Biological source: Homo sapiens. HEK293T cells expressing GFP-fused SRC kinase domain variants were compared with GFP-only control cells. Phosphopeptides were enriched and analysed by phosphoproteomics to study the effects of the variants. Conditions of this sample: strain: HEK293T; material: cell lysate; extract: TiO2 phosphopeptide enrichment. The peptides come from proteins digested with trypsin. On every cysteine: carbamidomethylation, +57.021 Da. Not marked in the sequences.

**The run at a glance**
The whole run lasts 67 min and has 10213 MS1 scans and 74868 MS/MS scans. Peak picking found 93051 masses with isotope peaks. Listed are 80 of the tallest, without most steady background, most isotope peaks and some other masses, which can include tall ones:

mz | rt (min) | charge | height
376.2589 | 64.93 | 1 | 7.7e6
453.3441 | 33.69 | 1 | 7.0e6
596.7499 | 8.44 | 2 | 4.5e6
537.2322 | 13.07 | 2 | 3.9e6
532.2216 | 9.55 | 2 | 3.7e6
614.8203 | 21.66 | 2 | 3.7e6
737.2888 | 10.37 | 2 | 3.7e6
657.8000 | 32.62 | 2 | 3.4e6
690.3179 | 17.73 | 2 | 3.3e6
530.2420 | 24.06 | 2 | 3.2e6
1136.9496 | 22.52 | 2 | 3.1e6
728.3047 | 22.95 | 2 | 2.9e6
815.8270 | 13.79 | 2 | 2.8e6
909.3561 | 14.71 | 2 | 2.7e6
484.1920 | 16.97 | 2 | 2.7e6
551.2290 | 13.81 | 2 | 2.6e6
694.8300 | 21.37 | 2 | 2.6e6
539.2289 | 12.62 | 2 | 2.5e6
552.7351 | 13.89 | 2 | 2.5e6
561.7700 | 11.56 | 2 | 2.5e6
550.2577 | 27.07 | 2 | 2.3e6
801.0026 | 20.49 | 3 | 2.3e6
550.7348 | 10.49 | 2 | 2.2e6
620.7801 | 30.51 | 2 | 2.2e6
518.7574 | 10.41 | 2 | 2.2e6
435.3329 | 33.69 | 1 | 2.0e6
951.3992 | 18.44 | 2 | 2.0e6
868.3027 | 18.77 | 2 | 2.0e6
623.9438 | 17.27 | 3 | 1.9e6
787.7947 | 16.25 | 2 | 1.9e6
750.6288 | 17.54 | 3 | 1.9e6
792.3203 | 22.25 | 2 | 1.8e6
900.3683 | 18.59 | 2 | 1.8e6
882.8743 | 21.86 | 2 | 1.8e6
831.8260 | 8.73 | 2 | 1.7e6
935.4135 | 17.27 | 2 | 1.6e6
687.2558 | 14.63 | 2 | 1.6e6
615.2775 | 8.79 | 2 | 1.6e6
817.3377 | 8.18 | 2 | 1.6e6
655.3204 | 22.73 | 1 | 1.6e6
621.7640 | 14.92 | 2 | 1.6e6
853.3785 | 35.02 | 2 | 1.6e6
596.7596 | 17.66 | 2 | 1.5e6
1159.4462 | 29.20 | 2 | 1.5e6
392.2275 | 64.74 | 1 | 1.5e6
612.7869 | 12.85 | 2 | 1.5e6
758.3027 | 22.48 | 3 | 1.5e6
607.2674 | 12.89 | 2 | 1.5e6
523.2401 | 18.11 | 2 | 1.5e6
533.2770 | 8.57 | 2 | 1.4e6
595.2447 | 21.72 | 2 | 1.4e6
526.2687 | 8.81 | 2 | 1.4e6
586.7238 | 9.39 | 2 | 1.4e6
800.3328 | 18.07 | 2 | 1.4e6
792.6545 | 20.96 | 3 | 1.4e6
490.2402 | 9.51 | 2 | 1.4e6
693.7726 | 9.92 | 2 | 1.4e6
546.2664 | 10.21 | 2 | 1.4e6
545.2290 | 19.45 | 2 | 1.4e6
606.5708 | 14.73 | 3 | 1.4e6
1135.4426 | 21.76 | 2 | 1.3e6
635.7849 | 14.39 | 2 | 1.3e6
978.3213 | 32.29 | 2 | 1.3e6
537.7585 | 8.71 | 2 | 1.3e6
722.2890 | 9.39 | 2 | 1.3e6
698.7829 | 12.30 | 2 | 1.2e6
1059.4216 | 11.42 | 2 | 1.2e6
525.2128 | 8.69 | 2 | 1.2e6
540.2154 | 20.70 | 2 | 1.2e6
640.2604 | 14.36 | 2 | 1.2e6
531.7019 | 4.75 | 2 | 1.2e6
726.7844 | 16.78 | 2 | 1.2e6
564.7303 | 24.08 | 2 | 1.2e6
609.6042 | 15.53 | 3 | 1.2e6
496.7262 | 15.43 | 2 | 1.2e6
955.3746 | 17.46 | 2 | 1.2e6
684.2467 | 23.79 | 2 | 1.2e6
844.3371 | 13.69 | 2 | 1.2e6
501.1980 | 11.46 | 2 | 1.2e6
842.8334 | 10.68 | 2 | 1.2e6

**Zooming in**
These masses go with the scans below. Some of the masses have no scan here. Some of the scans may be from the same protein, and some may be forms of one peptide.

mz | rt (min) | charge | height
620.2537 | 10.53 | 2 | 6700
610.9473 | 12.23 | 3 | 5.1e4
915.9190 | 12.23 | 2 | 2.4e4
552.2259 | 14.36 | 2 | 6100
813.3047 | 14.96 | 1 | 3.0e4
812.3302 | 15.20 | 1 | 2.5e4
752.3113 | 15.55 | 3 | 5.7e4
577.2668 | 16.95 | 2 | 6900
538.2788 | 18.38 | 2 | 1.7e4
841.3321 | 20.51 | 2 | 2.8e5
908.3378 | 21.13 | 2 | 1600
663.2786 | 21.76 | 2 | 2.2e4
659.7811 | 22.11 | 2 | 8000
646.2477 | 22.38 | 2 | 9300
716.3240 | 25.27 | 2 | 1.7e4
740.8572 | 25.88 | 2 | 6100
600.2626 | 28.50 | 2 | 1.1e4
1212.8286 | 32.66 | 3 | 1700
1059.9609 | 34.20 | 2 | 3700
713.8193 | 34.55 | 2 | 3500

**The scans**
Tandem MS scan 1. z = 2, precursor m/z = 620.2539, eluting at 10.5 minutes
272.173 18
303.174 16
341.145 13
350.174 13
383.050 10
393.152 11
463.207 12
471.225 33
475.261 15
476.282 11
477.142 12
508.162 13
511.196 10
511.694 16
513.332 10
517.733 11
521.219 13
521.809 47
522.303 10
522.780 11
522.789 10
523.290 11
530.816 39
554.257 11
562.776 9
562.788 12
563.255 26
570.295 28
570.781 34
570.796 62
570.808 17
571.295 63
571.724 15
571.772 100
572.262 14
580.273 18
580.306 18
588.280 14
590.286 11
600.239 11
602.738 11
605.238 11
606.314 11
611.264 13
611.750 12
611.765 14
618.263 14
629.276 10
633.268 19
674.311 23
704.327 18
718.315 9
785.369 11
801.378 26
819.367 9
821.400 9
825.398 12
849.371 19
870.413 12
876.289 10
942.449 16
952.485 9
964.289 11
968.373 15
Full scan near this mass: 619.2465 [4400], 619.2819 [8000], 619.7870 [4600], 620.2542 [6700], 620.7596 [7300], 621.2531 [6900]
Match: AEAS(ph)PNDTAGAR - firm
Fragment matches:
ion	m/z
y3	303.174
b4-H3PO4	341.145
y10-H3PO4++	471.225
y5	475.261
y10-H2O++	511.196
y10-NH3++	511.694
y6	590.286
y7	704.327
y8	801.378
y9-H3PO4	870.413
y9	968.373

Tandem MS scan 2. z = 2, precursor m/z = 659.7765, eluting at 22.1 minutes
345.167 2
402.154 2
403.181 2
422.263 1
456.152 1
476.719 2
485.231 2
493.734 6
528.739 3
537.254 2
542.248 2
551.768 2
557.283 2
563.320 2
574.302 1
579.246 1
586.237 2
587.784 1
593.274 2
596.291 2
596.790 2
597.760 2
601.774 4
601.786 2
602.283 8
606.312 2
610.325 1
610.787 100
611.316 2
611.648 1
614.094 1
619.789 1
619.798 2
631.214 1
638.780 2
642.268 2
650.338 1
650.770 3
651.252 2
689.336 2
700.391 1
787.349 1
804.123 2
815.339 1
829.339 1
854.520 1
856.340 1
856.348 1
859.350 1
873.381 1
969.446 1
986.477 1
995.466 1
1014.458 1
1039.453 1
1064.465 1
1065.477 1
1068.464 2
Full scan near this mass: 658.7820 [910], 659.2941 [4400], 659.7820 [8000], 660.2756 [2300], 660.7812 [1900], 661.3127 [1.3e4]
Match: FSLS(ph)DDQRDR - firm
Fragment matches:
ion	m/z
y5++	345.167
y8-H3PO4++	493.734
y9-H3PO4++	537.254
y4-NH3	557.283
y4	574.302
y9++	586.237
precursor-H3PO4++	610.787
precursor-H2O++	650.770
precursor-NH3++	651.252
y5	689.336
y7-H3PO4	873.381
y8-H3PO4	986.477

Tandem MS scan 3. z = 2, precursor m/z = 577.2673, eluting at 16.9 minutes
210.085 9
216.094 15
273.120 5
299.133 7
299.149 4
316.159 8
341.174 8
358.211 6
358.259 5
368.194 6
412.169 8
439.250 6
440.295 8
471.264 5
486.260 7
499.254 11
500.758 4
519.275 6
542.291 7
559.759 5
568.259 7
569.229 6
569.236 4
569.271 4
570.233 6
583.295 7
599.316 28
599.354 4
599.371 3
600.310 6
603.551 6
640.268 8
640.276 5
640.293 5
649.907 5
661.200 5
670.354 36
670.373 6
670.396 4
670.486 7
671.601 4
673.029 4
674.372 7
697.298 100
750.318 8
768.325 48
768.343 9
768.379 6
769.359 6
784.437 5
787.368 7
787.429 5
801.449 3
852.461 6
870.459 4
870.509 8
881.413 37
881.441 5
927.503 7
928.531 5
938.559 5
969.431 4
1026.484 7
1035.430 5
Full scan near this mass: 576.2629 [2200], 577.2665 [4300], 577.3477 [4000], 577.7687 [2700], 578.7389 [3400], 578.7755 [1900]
Match: GAGSIAGASAS(ph)PK - fair; else GAGSIAGAS(ph)ASPK - speculative
Fragment matches for the first candidate:
ion	m/z
b4	273.120
b5-H2O	368.194
y5-H3PO4	471.264
y6-H3PO4	542.291
precursor-H2O++	568.259
y5	569.236
y7-H3PO4	599.316
y6	640.268
y8-H3PO4	670.354
y7	697.298
y8-H2O	750.318
y8	768.325
y10-H3PO4	870.459
y9	881.413
y11-H3PO4	927.503

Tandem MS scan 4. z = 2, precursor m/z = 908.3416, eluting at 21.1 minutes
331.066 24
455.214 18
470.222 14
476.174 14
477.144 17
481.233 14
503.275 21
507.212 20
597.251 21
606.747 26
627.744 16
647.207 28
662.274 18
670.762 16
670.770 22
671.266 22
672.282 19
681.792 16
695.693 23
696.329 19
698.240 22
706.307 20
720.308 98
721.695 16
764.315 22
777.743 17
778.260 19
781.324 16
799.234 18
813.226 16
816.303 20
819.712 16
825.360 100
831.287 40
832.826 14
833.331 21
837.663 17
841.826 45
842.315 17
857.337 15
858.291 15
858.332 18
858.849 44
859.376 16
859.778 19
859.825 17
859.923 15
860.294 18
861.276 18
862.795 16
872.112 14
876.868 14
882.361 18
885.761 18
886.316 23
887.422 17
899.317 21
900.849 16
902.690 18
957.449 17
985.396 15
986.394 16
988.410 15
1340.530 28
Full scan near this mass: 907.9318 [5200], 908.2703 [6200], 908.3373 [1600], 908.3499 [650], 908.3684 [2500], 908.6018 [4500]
Match: KPEDPEECPEEVY(ph)D - firm
Fragment matches:
ion	m/z
internal PEEV	455.214
b4	470.222
b10-H2O++	597.251
b11++	670.770
b11++ M+1	671.266
b6	696.329
internal PEEVY(ph)	698.240
b12++	720.308
b7	825.360
y6	831.287
b13-H2O++	832.826
b13-H2O++ M+1	833.331
b13++	841.826
precursor-H2O++	899.317
b8	985.396
b8 M+1	986.394
b11	1340.530

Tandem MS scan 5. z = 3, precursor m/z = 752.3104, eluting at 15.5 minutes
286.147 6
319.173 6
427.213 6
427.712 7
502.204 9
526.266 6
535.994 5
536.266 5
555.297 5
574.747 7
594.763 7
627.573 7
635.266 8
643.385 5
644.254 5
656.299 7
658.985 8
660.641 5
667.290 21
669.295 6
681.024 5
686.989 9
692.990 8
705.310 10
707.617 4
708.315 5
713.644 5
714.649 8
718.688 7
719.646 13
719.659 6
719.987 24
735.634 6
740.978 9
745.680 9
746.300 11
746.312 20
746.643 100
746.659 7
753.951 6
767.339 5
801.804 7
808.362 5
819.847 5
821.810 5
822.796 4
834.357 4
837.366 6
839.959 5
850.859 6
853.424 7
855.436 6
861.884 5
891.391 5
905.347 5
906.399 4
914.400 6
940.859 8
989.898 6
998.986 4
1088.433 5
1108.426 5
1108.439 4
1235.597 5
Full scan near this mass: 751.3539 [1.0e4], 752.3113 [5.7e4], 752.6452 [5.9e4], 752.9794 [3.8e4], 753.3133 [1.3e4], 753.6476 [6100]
Match: ESLSTHTS(ph)PSQS(ph)PNSVHGSR - speculative; else ESLS(ph)THTS(ph)PSQSPNSVHGSR - speculative; else ESLS(ph)THTSPSQS(ph)PNSVHGSR - speculative; else ESLST(ph)HTS(ph)PSQSPNSVHGSR - speculative
Fragment matches for the first candidate:
ion	m/z
y3	319.173
y8++	427.213
y9-NH3++	502.204
y5	555.297
y10++	574.747
precursor-H3PO4+++	719.646
precursor-H3PO4+++ M+1	719.987
precursor-H2O+++	746.300
precursor-NH3+++	746.643
y8	853.424
b8-H2O	905.347
y17-H3PO4++	914.400

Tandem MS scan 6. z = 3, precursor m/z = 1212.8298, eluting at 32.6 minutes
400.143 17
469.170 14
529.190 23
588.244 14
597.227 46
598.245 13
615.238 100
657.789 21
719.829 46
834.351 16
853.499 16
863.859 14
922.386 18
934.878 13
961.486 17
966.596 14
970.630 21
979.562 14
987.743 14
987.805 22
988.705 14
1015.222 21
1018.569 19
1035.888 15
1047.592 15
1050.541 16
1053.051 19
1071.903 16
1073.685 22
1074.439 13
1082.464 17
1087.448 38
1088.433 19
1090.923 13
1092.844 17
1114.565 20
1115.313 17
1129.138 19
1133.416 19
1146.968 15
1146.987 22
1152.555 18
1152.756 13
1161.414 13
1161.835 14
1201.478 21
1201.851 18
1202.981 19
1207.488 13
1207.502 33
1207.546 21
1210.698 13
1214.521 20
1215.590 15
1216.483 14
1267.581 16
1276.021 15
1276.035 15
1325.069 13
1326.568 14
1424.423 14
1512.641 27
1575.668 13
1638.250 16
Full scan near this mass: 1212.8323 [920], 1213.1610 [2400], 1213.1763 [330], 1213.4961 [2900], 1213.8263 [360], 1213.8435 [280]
Match: (pyro)-QGSGSSQPM(ox)EVQEGYGFGSGDDPY(ph)SSAEPHVSGVK - tentative; else (pyro)-QGSGSSQPM(ox)EVQEGY(ph)GFGSGDDPYSSAEPHVSGVK - speculative
Fragment matches for the first candidate:
ion	m/z
b5	400.143
b6-H2O	469.170
b7-H2O	597.227
b7	615.238
y15++	834.351
y18++	934.878
b11	1087.448
y22++	1146.968
y23-NH3++	1202.981
y25++	1325.069
y29++	1575.668

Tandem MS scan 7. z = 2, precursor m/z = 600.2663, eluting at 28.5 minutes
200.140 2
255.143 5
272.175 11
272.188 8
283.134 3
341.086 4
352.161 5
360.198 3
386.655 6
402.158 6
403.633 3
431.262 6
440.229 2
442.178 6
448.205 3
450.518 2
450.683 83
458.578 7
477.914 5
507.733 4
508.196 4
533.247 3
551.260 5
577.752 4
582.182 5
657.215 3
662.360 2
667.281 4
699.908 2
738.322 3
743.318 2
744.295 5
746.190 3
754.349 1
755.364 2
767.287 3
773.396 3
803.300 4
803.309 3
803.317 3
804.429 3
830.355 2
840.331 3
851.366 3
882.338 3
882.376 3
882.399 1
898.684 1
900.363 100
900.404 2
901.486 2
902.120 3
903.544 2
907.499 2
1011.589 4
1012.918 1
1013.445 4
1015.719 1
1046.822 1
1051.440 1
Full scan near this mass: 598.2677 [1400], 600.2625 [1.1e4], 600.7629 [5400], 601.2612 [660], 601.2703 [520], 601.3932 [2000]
Match: WLPY(ph)EAGQR - good
Fragment matches:
ion	m/z
a2	272.175
y3	360.198
y6++	402.158
y7++	450.683
y6	803.309
b6	840.331
y7	900.363
y8	1013.445

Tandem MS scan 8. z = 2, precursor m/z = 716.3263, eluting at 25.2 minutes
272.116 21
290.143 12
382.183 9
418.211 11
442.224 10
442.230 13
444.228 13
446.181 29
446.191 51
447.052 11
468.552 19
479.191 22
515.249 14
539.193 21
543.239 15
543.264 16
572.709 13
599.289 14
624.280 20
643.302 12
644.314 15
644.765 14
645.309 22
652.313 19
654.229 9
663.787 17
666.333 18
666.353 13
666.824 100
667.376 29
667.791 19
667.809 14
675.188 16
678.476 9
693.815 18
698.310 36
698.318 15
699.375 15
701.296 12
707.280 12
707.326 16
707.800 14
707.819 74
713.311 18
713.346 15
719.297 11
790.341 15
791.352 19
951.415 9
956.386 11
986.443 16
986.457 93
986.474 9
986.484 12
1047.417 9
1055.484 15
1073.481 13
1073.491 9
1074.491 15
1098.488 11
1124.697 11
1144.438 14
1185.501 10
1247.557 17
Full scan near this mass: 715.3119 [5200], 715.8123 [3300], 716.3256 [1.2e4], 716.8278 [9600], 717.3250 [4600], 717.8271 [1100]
Match: PSSSSPVAY(ph)VETK - firm
Fragment matches:
ion	m/z
b5	446.191
a6	515.249
b6	543.239
y11++	624.280
y12++	667.791
y5-H2O	701.296
precursor-H2O++	707.326
precursor-NH3++	707.819
b8	713.346
y5	719.297
y6	790.341
b9	956.386
y8	986.457
y9-H2O	1055.484
y9	1073.491
y11	1247.557

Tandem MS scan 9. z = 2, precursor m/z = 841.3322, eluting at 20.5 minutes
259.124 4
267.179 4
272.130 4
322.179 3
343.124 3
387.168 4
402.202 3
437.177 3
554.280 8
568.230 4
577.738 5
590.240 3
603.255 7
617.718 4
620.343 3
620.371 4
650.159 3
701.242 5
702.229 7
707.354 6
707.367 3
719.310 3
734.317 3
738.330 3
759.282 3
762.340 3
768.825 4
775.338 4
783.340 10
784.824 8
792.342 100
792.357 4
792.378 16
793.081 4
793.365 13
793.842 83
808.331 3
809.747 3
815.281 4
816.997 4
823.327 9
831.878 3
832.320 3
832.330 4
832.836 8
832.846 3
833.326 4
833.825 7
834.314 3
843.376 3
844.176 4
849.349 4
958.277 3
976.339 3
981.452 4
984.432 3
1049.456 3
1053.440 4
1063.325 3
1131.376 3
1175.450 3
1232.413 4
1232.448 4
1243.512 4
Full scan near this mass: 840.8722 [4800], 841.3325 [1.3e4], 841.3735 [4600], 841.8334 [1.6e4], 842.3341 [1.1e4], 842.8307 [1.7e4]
Match: RDS(ph)FDNCSLGESSK - good
Fragment matches:
ion	m/z
b2	272.130
b5-H3PO4	603.255
b5	701.242
y7	707.354
b13-H2O++	759.282
precursor-H3PO4++	792.342
b6	815.281
precursor-H2O++	832.320
b7-NH3	958.277
b10	1232.448
y11	1243.512

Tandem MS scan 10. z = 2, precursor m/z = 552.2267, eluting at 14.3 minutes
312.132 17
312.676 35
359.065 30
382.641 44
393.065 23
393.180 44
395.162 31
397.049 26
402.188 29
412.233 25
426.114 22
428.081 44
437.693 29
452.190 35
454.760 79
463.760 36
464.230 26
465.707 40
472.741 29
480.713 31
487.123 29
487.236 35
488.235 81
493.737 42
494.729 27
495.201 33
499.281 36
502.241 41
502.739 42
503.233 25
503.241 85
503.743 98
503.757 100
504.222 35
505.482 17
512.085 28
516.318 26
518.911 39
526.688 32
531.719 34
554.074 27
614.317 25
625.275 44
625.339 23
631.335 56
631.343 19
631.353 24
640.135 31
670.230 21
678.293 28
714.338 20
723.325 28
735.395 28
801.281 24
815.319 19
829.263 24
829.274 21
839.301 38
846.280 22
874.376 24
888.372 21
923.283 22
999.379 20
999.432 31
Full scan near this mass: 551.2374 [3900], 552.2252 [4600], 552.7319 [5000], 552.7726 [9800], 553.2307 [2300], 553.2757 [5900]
Match: NDY(ph)DQLQK - good
Fragment matches:
ion	m/z
y6++	437.693
y7++	495.201
y4-NH3	499.281
precursor-H3PO4++	503.233
y4	516.318
y5-NH3	614.317
y5	631.343
a6	801.281
b6	829.274
y6	874.376

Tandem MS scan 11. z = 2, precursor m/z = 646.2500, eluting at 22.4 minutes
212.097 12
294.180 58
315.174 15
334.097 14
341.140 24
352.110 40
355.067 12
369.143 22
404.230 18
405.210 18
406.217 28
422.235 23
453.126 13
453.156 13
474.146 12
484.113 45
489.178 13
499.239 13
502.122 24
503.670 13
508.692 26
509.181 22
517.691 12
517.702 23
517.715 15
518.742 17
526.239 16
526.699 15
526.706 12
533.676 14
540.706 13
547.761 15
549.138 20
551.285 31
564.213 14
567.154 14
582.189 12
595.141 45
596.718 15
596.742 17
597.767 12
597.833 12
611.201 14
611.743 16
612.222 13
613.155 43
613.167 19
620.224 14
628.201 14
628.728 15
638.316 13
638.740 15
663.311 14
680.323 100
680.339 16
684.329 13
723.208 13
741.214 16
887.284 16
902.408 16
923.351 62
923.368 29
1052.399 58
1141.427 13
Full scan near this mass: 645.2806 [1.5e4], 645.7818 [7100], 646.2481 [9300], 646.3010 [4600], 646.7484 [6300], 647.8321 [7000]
Match: (pyro)-QQEY(ph)EEQFK - firm
Fragment matches:
ion	m/z
y2	294.180
a3	341.140
b3-NH3	352.110
b3	369.143
y3-H2O	404.230
y3-NH3	405.210
y3	422.235
internal EY(ph)E-H2O	484.113
internal EY(ph)E	502.122
y7-H2O++	517.702
y7++	526.699
y4	551.285
b4-NH3	595.141
y5-NH3	663.311
y5	680.323
b5-H2O	723.208
b5	741.214
y6	923.351
y7	1052.399

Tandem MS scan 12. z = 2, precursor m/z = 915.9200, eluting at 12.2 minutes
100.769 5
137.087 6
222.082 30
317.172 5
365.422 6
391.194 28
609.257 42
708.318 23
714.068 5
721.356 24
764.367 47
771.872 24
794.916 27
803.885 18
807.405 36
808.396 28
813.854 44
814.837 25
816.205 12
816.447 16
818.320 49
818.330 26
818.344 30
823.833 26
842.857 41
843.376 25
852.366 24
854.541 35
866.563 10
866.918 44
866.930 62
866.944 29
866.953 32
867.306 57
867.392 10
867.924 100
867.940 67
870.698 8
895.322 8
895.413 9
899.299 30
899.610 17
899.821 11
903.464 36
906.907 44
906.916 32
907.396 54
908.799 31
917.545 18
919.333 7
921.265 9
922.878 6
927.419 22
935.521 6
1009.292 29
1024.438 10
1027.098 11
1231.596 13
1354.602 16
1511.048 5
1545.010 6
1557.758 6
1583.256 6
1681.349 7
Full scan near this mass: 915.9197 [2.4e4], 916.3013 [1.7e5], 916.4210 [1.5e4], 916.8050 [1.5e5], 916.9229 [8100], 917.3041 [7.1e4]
Match: RRS(ph)EVVESTTESQDK - good
Fragment matches:
ion	m/z
b4	609.257
b5	708.318
b14++	842.857
precursor-H3PO4++	866.930
y8	895.413
precursor-H2O++	906.907
precursor-NH3++	907.396
y9	1024.438
b11	1354.602

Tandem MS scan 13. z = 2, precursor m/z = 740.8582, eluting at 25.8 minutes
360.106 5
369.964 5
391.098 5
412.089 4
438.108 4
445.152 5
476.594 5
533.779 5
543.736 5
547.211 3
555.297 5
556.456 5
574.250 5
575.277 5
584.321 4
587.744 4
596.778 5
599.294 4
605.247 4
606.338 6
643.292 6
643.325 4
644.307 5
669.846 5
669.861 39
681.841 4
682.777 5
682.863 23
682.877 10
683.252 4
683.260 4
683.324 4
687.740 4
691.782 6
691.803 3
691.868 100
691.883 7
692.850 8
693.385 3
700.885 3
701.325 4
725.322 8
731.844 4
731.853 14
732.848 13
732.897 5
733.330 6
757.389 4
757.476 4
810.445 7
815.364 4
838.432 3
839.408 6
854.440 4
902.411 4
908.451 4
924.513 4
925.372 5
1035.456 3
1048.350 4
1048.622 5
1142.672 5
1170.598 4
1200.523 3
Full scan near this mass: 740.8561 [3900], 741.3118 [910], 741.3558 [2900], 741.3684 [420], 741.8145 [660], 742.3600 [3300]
Match: EIREDLPVNTS(ph)K - tentative; else EIREDLPVNT(ph)SK - speculative
Fragment matches for the first candidate:
ion	m/z
b9++	533.779
b5	643.292
precursor-H3PO4++	691.868
y6	725.322
precursor-H2O++	731.853

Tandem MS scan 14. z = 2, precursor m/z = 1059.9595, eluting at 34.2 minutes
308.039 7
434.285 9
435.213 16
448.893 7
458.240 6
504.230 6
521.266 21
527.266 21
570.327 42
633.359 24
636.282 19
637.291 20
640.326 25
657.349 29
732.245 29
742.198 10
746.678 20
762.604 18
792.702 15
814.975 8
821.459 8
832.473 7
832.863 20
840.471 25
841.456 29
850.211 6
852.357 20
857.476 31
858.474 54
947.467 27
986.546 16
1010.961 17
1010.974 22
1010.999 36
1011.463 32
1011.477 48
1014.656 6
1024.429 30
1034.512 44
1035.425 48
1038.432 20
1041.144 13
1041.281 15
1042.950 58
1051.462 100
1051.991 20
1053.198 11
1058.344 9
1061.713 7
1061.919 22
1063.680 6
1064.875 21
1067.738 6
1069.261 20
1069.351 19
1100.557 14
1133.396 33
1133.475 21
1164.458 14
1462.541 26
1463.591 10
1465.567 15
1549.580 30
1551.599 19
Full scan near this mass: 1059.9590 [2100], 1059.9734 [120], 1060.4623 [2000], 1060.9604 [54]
Match: ASQGLLSSIENS(ph)ESDSSEAK - fair; else ASQGLLSSIENSES(ph)DSSEAK - speculative
Fragment matches for the first candidate:
ion	m/z
y5-NH3	504.230
y5	521.266
b6	570.327
y6	636.282
b7-NH3	640.326
b7	657.349
y8	852.357
b9	857.476
precursor-H3PO4++	1010.974
precursor-H3PO4++ M+1	1011.477
y19++	1024.429
y10-H3PO4	1035.425
precursor-NH3++	1051.462
b11	1100.557
y10	1133.396
y11-H3PO4	1164.458
y13	1462.541
y14	1549.580

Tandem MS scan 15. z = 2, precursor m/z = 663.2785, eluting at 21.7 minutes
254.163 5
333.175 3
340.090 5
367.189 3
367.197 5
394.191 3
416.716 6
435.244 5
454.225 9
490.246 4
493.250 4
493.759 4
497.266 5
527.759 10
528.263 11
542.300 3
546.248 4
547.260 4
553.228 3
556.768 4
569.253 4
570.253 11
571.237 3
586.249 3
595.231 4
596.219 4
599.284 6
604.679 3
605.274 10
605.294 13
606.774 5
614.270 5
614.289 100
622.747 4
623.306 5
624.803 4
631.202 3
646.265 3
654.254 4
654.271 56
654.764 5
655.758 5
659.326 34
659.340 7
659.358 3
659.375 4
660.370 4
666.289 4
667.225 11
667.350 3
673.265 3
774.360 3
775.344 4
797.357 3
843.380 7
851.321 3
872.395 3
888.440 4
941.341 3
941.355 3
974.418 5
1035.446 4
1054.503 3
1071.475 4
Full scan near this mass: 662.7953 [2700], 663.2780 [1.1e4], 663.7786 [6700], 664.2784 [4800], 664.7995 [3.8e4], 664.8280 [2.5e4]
Match: RPMS(ph)DPSWNR - firm
Fragment matches:
ion	m/z
b2	254.163
b3-H2O	367.189
b4-H3PO4	454.225
b5-H3PO4	569.253
precursor-H3PO4++	614.289
precursor-H2O++	654.271
precursor-NH3++	654.764
y5	659.326
b6-H3PO4	666.289
b5	667.225
y6	774.360
y7-H3PO4	843.380
b7	851.321
y7	941.355
y8-H3PO4	974.418
y9-H3PO4	1071.475

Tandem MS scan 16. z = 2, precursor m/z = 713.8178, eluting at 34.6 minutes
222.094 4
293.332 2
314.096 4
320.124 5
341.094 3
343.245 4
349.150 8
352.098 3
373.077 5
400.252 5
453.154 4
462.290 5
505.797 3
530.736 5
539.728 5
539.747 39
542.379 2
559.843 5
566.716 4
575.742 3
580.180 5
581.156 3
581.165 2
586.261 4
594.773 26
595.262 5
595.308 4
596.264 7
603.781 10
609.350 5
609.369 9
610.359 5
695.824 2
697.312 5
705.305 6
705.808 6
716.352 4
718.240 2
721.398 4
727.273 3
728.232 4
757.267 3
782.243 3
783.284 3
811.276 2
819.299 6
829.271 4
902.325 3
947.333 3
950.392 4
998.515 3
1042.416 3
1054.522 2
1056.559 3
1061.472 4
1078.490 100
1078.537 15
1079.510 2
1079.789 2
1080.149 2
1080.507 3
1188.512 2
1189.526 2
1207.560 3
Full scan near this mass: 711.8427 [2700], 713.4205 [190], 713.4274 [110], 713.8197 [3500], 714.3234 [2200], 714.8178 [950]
Match: GYQPY(ph)EFTTLK - good
Fragment matches:
ion	m/z
b3	349.150
internal Y(ph)E	373.077
y4	462.290
y8-H2O++	530.736
y8++	539.747
y9-H2O++	594.773
y9-NH3++	595.262
y9++	603.781
y5	609.369
precursor-NH3++	705.305
precursor-NH3++ M+1	705.808
internal PY(ph)EFTT	819.299
b7-H2O	947.333
y8-NH3	1061.472
y8	1078.490
y9-H2O	1188.512
y9-NH3	1189.526

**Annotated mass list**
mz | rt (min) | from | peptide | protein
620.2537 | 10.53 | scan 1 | AEAS(ph)PNDTAGAR | CIC
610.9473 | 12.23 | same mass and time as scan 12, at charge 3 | RRS(ph)EVVESTTESQDK | RIF1
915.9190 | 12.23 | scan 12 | RRS(ph)EVVESTTESQDK | RIF1
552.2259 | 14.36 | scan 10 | NDY(ph)DQLQK | DSP
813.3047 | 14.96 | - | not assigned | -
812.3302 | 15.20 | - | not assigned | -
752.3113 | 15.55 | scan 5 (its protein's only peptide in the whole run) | ESLSTHTS(ph)PSQS(ph)PNSVHGSR (only a guess) | RBSN, if the peptide is right (rests on one peptide)
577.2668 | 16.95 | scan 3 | GAGSIAGASAS(ph)PK (site uncertain) | DSP
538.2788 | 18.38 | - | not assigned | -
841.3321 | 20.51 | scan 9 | RDS(ph)FDNCSLGESSK | RIF1
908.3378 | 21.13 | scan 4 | KPEDPEECPEEVY(ph)D | PSME3IP1
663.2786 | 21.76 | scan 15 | RPMS(ph)DPSWNR | GAPVD1
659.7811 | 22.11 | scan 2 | FSLS(ph)DDQRDR | ANKRD11
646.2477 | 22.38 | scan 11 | (pyro)-QQEY(ph)EEQFK | PSME3IP1
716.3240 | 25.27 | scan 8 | PSSSSPVAY(ph)VETK | USP10
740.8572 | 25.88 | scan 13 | EIREDLPVNTS(ph)K (site uncertain) | MTDH
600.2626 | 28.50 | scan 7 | WLPY(ph)EAGQR | DSP
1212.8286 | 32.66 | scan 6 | (pyro)-QGSGSSQPM(ox)EVQEGYGFGSGDDPY(ph)SSAEPHVSGVK (only a guess) | TRIM28, if the peptide is right
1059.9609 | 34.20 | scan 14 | ASQGLLSSIENS(ph)ESDSSEAK (site uncertain) | RIF1
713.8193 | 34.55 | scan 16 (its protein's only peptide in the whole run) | GYQPY(ph)EFTTLK | ICA1 (rests on one peptide)

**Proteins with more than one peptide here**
- Scans 3, 7 and 10: 3 peptides of Desmoplakin (DSP, P15924). These scans cover residues 1137-1144, 2014-2026 and 2717-2725 of its 2871 residues.
- Scans 4 and 11: 2 peptides of PSME3-interacting protein (PSME3IP1, Q9GZU8). These scans cover residues 37-50 and 66-74 of its 254 residues.
- Scans 9, 12 and 14: 3 peptides of Telomere-associated protein RIF1 (RIF1, Q5UIP0). These scans cover residues 1420-1434, 1541-1560 and 1686-1699 of its 2472 residues.